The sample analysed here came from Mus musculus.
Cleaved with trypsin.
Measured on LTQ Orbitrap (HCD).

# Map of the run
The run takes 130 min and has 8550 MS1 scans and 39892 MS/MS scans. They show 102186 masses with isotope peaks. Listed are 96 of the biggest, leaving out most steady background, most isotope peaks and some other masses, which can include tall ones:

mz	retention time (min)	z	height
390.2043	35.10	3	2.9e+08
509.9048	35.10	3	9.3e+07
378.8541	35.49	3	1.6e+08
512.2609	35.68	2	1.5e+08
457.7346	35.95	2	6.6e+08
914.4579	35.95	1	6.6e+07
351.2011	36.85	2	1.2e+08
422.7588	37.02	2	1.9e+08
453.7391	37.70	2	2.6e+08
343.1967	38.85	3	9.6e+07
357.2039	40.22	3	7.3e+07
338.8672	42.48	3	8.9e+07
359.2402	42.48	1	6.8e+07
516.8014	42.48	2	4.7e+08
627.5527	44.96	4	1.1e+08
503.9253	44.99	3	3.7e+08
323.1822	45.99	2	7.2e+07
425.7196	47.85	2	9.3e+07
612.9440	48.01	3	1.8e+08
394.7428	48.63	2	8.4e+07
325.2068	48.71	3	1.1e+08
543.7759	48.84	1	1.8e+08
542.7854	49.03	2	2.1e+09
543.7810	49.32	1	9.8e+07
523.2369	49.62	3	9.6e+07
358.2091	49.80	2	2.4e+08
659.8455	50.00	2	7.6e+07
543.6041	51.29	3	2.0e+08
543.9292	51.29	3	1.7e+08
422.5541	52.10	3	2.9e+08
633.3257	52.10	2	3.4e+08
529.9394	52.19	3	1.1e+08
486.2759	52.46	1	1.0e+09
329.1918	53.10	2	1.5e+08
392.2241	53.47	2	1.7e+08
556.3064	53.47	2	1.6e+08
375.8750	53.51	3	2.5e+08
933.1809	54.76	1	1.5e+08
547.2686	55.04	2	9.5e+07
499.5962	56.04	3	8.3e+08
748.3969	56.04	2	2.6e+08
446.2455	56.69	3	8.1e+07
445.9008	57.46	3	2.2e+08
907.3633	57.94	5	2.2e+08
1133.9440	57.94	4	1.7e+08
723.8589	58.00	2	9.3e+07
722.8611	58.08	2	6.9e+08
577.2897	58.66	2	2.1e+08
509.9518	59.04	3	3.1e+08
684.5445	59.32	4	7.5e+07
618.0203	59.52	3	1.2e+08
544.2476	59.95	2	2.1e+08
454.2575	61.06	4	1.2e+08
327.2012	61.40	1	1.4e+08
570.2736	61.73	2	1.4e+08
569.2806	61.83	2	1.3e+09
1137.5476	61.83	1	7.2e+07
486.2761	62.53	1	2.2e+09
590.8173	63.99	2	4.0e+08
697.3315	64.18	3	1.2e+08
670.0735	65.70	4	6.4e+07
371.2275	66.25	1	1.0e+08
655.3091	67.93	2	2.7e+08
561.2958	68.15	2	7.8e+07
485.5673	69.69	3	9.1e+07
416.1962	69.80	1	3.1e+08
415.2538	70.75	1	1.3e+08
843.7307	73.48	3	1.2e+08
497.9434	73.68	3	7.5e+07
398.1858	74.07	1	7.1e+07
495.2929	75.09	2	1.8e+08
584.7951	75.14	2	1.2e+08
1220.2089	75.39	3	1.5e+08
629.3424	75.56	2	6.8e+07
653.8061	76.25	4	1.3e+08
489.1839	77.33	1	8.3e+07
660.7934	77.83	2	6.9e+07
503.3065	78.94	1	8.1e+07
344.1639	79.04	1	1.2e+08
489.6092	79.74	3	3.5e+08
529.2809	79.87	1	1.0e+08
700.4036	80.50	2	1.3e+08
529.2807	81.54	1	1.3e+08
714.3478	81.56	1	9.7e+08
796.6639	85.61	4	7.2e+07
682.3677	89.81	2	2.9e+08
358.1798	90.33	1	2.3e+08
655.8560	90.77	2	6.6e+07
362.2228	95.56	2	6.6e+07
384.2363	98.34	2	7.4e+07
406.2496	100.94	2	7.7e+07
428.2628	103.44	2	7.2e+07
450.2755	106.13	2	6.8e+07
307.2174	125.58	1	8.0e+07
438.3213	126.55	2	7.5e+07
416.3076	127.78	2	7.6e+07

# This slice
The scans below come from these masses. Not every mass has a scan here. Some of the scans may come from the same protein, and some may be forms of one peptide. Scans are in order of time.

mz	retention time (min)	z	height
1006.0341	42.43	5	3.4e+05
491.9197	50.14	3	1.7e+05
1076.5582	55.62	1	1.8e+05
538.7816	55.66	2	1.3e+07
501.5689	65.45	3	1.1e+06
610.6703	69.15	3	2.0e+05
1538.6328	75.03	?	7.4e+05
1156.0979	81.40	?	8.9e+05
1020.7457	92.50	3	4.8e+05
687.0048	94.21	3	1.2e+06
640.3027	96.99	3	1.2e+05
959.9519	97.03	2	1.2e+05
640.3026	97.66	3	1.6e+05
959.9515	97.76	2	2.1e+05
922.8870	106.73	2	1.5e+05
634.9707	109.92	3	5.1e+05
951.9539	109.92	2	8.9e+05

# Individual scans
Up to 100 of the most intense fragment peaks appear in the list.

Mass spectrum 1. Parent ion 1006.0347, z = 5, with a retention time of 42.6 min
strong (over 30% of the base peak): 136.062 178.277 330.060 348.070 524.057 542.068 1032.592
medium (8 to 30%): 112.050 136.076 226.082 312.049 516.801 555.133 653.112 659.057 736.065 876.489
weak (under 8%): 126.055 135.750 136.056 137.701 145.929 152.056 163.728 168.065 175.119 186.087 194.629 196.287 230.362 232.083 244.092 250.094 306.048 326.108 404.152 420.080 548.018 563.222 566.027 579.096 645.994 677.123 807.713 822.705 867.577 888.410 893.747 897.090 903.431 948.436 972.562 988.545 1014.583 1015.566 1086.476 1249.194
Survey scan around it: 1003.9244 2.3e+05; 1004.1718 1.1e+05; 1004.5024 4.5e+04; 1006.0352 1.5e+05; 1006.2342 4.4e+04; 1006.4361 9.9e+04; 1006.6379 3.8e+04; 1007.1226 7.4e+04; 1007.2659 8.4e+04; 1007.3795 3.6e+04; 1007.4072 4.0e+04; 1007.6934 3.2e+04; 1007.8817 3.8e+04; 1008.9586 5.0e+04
Hits: not identified

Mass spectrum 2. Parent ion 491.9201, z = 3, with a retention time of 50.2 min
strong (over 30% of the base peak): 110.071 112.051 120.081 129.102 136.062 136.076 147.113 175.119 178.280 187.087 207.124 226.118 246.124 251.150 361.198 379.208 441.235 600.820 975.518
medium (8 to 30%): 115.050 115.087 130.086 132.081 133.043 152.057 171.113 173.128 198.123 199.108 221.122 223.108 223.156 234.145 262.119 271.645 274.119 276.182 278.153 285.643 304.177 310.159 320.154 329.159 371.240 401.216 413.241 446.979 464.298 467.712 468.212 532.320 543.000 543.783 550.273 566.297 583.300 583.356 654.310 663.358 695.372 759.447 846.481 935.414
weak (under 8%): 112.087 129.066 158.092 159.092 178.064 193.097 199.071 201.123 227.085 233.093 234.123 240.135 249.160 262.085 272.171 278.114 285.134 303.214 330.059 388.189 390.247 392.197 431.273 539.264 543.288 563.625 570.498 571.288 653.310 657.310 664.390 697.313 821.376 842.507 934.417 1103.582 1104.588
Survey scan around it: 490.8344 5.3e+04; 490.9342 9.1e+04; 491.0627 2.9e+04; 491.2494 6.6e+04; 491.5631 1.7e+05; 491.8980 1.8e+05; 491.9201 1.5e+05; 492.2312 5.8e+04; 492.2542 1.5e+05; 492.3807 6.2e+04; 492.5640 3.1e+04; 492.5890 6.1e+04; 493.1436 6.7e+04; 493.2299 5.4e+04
Hits: {"SWPQESNLTQKR": 0.99}
Source protein: Condensin-2 complex subunit D3 (Ncapd3, Q6ZQK0)
Assignments:
a2 246.124
y1 175.119
y8 975.518
y10^2+ 600.820
y7 846.481
y4 532.320
y9-NH3^2+ 543.783
b2 274.119
y6 759.447
y9-H2O^2+ 543.288
y1-NH3 158.092
y9 iso1 1104.588
y2 303.214
imm. W 159.092
imm. R-NH3 112.087
y9 1103.582
y3 431.273
Further peaks fit a co-eluting peptide: RFHESYNFNMK, 3+, precursor 491.56. Ions: y1 147.113, y2 278.153, b2 304.177, y3 392.197, b3 441.235, y4 539.264, y5 653.310, b5 657.310, b7 934.417

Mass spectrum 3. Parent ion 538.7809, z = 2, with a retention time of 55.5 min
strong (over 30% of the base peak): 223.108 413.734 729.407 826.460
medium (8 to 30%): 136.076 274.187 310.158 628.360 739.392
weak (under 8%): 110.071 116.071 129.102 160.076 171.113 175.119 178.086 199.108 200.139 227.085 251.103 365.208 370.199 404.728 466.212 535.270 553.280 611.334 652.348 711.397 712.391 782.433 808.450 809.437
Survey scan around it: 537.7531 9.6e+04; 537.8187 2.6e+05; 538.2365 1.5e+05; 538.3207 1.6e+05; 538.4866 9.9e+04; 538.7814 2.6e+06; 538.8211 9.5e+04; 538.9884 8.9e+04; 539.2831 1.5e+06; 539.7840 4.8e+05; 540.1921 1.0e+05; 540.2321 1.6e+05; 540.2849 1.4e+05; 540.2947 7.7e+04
Hits: {"SYPTK(bio)VR": 0.90}
Source protein: Metastasis-associated protein MTA1 (Mta1, Q8K4B0)
Assignments:
y5 826.460
y5^2+ 413.734
a2 223.108
y4 729.407
y3 628.360
imm. Y 136.076
y2 274.187
y1 175.119
b2 251.103
internal PT-CO 171.113
y5-H2O 808.450
y5-H2O^2+ 404.728
y5-NH3 809.437
internal PT 199.108
internal PTK(bio)V 652.348
y4-H2O 711.397
internal PTK(bio) 553.280
internal PTK(bio)-H2O 535.270
y3-NH3 611.334
y4^2+ 365.208

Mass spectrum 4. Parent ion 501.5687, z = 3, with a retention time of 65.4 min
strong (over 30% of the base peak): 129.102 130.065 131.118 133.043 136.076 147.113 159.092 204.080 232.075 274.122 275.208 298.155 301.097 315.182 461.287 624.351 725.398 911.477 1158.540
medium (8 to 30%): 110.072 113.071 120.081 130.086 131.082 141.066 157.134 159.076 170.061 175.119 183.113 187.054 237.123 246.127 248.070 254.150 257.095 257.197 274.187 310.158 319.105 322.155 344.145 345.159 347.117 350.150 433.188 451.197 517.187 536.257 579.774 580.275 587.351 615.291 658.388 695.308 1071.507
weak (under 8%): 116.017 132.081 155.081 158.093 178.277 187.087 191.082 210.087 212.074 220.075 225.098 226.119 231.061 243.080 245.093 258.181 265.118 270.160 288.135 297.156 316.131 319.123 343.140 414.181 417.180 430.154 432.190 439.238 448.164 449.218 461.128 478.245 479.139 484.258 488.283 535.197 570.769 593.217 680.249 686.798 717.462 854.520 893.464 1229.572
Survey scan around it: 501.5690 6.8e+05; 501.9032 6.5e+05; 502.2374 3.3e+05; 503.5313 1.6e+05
Hits: {"LC(cam)ASC(cam)WTYWKK": 0.99}
Source protein: Metastasis-associated protein MTA1 (Mta1, Q8K4B0)
Assignments:
imm. W 159.092
y1-H2O 129.102
y2 275.208
y5 725.398
y3 461.287
imm. Y 136.076
imm. C(cam) 133.043
y4 624.351
y6 911.477
internal C(cam)AS-H2O 301.097
y8 1158.540
y1 147.113
b2 274.122
internal C(cam)AS 319.105
y7 1071.507
y1-NH3 130.086
a2 246.127
y7^2+ 536.257
y2-H2O 257.197
y10^2+ 695.308
y8^2+ iso1 580.275
y8^2+ 579.774
y9^2+ 615.291
internal WTY 451.197
b3 345.159
internal WTY-H2O 433.188
b4-H2O 414.181
internal C(cam)WT 448.164
y6-H2O 893.464
internal C(cam)WT-H2O 430.154
b4 432.190
internal YWK 478.245
y9 1229.572
y2-NH3 258.181
y10-NH3^2+ 686.798
internal C(cam)ASC(cam) 479.139
internal SC(cam)WT 535.197
y8-H2O^2+ 570.769

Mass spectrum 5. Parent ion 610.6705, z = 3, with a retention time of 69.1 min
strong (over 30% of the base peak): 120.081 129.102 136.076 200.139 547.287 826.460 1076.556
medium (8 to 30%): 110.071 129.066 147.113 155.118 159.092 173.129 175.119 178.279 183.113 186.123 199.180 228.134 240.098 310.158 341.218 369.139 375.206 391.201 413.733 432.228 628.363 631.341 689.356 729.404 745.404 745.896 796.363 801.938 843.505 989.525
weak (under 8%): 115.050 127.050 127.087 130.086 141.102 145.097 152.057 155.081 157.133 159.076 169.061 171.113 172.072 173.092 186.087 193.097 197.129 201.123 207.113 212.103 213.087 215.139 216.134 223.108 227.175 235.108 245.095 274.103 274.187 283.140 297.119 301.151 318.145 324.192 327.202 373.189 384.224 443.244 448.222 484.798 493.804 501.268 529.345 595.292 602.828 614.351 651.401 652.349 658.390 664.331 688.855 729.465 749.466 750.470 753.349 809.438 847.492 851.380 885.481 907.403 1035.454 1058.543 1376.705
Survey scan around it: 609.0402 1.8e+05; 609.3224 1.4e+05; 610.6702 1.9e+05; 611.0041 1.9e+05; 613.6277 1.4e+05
Relative to scan 3, the neutral mass is about 753.44 Da heavier. Shared peaks include scan 3's y1, y2, y3, y4, y5 and y5^2+.
Hits: {"NLLLN(deam)GKSYPTK(bio)VR": 0.90}
Source protein: Metastasis-associated protein MTA1 (Mta1, Q8K4B0)
Assignments:
y5 826.460
a2 200.139
imm. Y 136.076
y7 1076.556
b2 228.134
y6 989.525
y12^2+ 801.938
b3 341.218
y1 175.119
y5^2+ 413.733
internal GK 186.123
y9^2+ 631.341
internal LL-CO 199.180
y4 729.404
y10^2+ iso1 689.356
y3 628.363
y10^2+ 688.855
internal KS 216.134
internal N(deam)GK 301.151
internal LL 227.175
y10 1376.705
y8^2+ 602.828
b3-NH3 324.192
y7-H2O 1058.543
y5-NH3 809.438
y2 274.187
internal PTK(bio)V 652.349

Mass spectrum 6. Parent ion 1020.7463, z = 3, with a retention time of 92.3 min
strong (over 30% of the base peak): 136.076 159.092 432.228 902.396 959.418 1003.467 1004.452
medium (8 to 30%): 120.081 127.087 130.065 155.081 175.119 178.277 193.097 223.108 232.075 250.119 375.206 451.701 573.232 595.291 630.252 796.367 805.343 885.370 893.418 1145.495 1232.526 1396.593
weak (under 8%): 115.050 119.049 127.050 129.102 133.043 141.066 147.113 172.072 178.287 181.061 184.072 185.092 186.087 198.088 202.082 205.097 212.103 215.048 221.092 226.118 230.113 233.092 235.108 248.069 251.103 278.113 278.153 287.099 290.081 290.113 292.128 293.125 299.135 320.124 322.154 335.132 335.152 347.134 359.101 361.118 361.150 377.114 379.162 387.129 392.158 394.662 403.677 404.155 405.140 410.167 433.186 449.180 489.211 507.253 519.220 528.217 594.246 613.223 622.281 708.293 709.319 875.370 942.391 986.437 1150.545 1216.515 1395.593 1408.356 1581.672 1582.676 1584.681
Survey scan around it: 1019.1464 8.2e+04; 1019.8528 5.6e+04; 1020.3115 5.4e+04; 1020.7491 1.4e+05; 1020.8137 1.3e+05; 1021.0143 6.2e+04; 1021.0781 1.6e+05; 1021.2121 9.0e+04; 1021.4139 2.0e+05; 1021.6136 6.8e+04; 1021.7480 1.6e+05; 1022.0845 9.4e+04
Hits: {"AC(cam)ESC(cam)YTTQSYQWYSWGPPNMQC(cam)R": 0.99}
Source protein: Metastasis-associated protein MTA1 (Mta1, Q8K4B0)
Assignments:
imm. Y 136.076
y8 959.418
imm. W 159.092
y7 902.396
y6 805.343
y10 1232.526
y7^2+ 451.701
y9 1145.495
y7-NH3 885.370
b2 232.075
internal SY-CO 223.108
y1 175.119
internal GP-CO 127.087
internal GP 155.081
y8-NH3 942.391
y5 708.293
internal C(cam)ES 377.114
internal PN 212.103
y4 594.246
internal SY 251.103
y11 1395.593
internal SY-H2O 233.092
imm. C(cam) 133.043
internal C(cam)ES-H2O 359.101
internal SC(cam) 248.069
b3 361.118
internal YQ 292.128
y2 335.152
internal C(cam)E 290.081
y6-NH3^2+ 394.662
internal QSY 379.162
y12 1581.672
internal TQ 230.113
internal QSY-H2O 361.150

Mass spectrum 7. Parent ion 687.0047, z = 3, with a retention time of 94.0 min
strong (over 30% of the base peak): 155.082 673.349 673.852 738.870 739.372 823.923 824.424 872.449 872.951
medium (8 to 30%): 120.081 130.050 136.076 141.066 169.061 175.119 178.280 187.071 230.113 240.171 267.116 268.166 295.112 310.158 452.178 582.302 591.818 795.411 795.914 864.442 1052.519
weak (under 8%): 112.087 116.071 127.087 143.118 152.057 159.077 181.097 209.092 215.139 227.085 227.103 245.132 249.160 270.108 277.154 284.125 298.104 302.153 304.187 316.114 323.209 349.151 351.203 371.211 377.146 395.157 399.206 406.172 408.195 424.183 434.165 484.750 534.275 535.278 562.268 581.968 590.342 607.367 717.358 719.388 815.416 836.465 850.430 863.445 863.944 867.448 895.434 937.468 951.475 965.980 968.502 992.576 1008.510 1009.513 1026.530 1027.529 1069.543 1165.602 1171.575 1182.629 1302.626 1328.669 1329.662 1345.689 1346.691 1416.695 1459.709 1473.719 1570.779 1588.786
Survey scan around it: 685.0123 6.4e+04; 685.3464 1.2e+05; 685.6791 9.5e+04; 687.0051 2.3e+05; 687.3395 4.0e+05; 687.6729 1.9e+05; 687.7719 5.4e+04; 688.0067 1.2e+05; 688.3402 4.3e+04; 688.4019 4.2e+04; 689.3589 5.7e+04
Hits: {"EGEPGIMYLTTMELYRR": 0.99}
Source protein: Kinesin-like protein KIF18B (Kif18b, Q6PFD6)
Assignments:
y11^2+ iso1 739.372
y13^2+ iso1 824.424
y11^2+ 738.870
y14^2+ 872.449
y13^2+ 823.923
y10^2+ iso1 673.852
y10^2+ 673.349
internal PGI 268.166
b2-H2O 169.061
y1 175.119
b2 187.071
y9^2+ 591.818
imm. Y 136.076
y8-NH3 1052.519
y12^2+ 795.411
b5-H2O 452.178
y9-NH3 1165.602
y8 1069.543
y8^2+ 535.278
b3-H2O 298.104
y7-NH3 951.475
internal PGIM 399.206
y6-NH3 850.430
y10-NH3 iso1 1329.662
y10-NH3 1328.669
y5-NH3 719.388
b3 316.114
internal GIM 302.153
b4-H2O 395.157
y4 607.367
a2 159.077
y9 1182.629
internal PGIMY 562.268
y7 968.502
y4-NH3 590.342
internal IMY 408.195
y6 867.448
y11-NH3 1459.709
y13-NH3^2+ 815.416
y14-NH3^2+ 863.944
y14^3+ 581.968
y4^2+ 304.187
y7^2+ 484.750
y10 1345.689
imm. R-NH3 112.087
internal GEP 284.125
y14-H2O^2+ 863.445

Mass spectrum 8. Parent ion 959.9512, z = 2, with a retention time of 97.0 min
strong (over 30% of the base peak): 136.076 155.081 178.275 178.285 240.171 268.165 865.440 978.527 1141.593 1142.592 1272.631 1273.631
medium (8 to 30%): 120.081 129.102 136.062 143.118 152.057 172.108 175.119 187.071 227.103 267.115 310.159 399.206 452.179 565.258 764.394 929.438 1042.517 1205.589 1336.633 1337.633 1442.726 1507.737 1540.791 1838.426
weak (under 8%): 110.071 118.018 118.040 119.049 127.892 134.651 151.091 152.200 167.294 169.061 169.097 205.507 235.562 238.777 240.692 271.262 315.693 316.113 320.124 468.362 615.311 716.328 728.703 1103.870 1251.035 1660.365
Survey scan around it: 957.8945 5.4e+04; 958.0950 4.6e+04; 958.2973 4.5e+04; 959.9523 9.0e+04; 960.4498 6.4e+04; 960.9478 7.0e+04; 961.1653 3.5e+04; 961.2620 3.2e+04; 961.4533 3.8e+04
Against scan 7, the neutral mass is about 140.10 Da lighter. Shared peaks include scan 7's b2, b3 and y1. Shifted by that mass: that scan's y8 to 929.438 (y7 here), y9 to 1042.517 (y8 here), y10 to 1205.589 (y9 here).
Hits: {"EGEPGIMYLTTM(ox)ELYR": 0.90}
Source protein: Kinesin-like protein KIF18B (Kif18b, Q6PFD6)
Assignments:
y10-CH4SO iso1 1273.631
imm. Y 136.076
y9-CH4SO iso1 1142.592
y10-CH4SO 1272.631
y9-CH4SO 1141.593
y7-CH4SO 865.440
y8-CH4SO 978.527
y7 929.438
y1 175.119
y9 1205.589
y12-CH4SO 1442.726
b5-H2O 452.179
y6-CH4SO 764.394
b2 187.071
y8 1042.517
y10 1336.633
b6-H2O 565.258
b2-H2O 169.061
b3 316.113

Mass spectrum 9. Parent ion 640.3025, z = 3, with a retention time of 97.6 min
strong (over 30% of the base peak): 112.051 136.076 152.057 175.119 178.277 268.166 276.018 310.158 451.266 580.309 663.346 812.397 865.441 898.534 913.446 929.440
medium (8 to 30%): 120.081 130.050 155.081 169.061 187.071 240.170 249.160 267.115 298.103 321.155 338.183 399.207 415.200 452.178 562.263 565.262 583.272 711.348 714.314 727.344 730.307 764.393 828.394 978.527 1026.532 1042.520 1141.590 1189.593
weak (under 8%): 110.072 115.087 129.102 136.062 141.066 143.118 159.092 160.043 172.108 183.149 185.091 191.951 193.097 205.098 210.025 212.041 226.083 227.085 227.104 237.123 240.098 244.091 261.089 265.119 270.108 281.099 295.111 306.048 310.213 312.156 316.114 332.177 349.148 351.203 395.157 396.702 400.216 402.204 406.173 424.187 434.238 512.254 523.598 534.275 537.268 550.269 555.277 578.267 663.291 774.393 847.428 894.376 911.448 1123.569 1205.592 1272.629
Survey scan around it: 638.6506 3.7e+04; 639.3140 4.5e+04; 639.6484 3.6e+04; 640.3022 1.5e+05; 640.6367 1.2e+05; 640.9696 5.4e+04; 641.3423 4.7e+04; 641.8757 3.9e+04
Same neutral mass as scan 8, in a different charge state. A modification may sit on another residue here, which would move the fragments between the two sites. The peaks in common include that scan's b2, b3 and y1.
Hits: {"EGEPGIM(ox)YLTTMELYR": 0.95}
Source protein: Kinesin-like protein KIF18B (Kif18b, Q6PFD6)
Assignments:
imm. Y 136.076
y7 913.446
y4 580.309
internal PGI 268.166
y6 812.397
y1 175.119
y3 451.266
internal PGIM(ox) 415.200
b6 583.272
b2-H2O 169.061
y5 711.348
y9 1189.593
y2 338.183
b2 187.071
b7 730.307
b3-H2O 298.103
b6-H2O 565.262
b5-H2O 452.178
y8 1026.532
y2-NH3 321.155
b3 316.114
y3-NH3 434.238
internal IM(ox)Y 424.187
internal PGIM(ox)Y 578.267
y10-CH4SO 1272.629
b4-H2O 395.157
a6 555.277

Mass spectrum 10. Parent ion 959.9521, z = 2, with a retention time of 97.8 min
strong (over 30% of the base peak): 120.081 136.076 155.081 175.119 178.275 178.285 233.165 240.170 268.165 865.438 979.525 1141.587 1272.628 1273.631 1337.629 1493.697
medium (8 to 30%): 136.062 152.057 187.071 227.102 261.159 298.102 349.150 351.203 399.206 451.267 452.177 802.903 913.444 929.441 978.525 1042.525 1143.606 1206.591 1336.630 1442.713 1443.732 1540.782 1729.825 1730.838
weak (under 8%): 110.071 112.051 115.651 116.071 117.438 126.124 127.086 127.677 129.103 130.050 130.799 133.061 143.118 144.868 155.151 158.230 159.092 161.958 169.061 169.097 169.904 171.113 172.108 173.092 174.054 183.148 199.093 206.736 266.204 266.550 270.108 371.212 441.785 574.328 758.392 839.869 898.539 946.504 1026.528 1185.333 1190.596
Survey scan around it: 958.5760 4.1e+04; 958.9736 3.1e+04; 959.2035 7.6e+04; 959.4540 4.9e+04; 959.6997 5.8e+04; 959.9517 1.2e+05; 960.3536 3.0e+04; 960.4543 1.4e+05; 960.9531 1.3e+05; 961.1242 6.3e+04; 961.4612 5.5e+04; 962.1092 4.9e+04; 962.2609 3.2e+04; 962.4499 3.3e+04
Same precursor as scan 8. A modification may sit on another residue here, which would move the fragments between the two sites. The peaks in common include scan 8's b2, y1 and y10.
Hits: {"EGEPGIM(ox)YLTTMELYR": 0.85}
Source protein: Kinesin-like protein KIF18B (Kif18b, Q6PFD6)
Assignments:
y10-CH4SO 1272.628
imm. Y 136.076
y1 175.119
b2 187.071
y7 913.444
b5-H2O 452.177
y3 451.267
y10 1336.630
b3-H2O 298.102
b2-H2O 169.061
y8 1026.528

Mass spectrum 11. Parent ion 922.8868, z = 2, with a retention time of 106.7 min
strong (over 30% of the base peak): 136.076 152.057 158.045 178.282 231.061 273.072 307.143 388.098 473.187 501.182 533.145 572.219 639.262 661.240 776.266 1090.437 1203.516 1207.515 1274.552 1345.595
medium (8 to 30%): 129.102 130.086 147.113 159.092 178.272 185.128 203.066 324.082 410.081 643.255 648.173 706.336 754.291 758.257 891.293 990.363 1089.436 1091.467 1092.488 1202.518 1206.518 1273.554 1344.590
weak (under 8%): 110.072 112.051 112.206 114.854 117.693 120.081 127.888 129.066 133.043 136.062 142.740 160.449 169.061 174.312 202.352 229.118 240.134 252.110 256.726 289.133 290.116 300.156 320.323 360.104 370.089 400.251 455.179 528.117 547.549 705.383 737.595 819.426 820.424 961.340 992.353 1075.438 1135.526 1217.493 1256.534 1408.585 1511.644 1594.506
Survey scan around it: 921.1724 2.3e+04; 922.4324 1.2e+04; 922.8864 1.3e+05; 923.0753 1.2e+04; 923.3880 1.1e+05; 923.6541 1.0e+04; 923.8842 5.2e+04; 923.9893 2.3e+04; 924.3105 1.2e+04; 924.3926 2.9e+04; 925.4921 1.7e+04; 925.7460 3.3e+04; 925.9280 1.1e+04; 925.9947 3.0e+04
Hits: no confident match

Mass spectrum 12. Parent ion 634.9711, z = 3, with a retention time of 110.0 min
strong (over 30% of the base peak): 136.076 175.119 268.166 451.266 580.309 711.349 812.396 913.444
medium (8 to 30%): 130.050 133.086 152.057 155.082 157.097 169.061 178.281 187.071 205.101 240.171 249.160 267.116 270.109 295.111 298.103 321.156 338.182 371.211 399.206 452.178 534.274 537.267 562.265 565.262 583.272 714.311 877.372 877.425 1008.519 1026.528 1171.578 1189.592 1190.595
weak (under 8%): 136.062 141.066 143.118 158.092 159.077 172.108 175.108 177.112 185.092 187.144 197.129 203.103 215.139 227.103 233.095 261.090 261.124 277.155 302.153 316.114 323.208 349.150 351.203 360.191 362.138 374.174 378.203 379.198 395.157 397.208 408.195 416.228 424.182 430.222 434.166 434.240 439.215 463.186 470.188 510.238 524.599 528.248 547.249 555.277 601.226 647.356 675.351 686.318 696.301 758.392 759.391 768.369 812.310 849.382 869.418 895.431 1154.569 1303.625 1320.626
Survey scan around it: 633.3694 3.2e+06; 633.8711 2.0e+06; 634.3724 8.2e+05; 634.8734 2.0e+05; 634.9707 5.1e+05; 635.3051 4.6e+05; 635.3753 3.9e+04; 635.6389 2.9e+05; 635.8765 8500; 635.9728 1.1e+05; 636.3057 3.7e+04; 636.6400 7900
Against scan 9, the neutral mass is about 15.99 Da lighter. The peaks in common include scan 9's y2, y3, y4, y5, y6, y7, y8 and y9. Moved by the same mass: that scan's b7 to 714.311.
Hits: {"EGEPGIMYLTTMELYR": 0.99}
Source protein: Kinesin-like protein KIF18B (Kif18b, Q6PFD6)
Assignments:
y7 913.444
imm. Y 136.076
y6 812.396
y5 711.349
y4 580.309
internal PGI 268.166
y3 451.266
y1 175.119
internal PG 155.082
y8 1026.528
b7 714.311
y2 338.182
b2-H2O 169.061
internal PGIM 399.206
b5-H2O 452.178
y9 iso1 1190.595
b6 583.272
b6-H2O 565.262
internal PGIMY 562.265
y9 1189.592
b2 187.071
y2-NH3 321.156
internal MY-CO 267.116
internal YL-CO 249.160
internal MY 295.111
b3-H2O 298.103
b8 877.372
y8-H2O 1008.519
internal TM-CO 205.101
y9-H2O 1171.578
internal ME 261.090
b3 316.114
internal TM 233.095
y7-H2O 895.431
y3-NH3 434.240
internal TME 362.138
internal IMY 408.195
internal LT 215.139
y10 1320.626
internal TT-CO 175.108
internal PGIMYL 675.351
y1-NH3 158.092
b7-H2O 696.301
a6 555.277
internal TT-H2O 185.092
internal YL 277.155
internal MEL 374.174
b5 470.188
a2 159.077
internal YLT-H2O 360.191
internal GIM 302.153
internal TTME 463.186
a8 849.382
internal EPGI 397.208
a7 686.318
b4-H2O 395.157
internal TT 203.103
internal LT-H2O 197.129
internal EP 227.103
internal YLT 378.203
internal LT-CO 187.144

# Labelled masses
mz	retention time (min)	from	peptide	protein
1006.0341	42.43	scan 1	unlabelled	-
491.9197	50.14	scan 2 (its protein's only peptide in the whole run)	SWPQESNLTQKR	Ncapd3 (rests on one peptide)
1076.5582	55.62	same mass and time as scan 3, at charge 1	SYPTK(bio)VR	Mta1
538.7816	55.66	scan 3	SYPTK(bio)VR	Mta1
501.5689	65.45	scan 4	LC(cam)ASC(cam)WTYWKK	Mta1
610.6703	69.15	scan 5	NLLLN(deam)GKSYPTK(bio)VR	Mta1
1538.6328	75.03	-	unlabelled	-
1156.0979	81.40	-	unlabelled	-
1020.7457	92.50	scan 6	AC(cam)ESC(cam)YTTQSYQWYSWGPPNMQC(cam)R	Mta1
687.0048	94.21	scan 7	EGEPGIMYLTTMELYRR	Kif18b
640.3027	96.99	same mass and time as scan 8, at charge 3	EGEPGIMYLTTM(ox)ELYR	Kif18b
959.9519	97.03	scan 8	EGEPGIMYLTTM(ox)ELYR	Kif18b
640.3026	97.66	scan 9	EGEPGIM(ox)YLTTMELYR	Kif18b
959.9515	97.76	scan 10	EGEPGIM(ox)YLTTMELYR	Kif18b
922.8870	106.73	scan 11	unlabelled	-
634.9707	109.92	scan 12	EGEPGIMYLTTMELYR	Kif18b
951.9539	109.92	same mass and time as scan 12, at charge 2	EGEPGIMYLTTMELYR	Kif18b

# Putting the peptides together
- Scans 3, 4, 5 and 6: 4 peptides of Metastasis-associated protein MTA1 (Mta1, Q8K4B0). These scans cover residues 392-426 and 620-633 of its 715 residues.
- Scans 7, 8, 9, 10 and 12: 2 peptides of Kinesin-like protein KIF18B (Kif18b, Q6PFD6). These scans cover residues 125-141 of its 834 residues.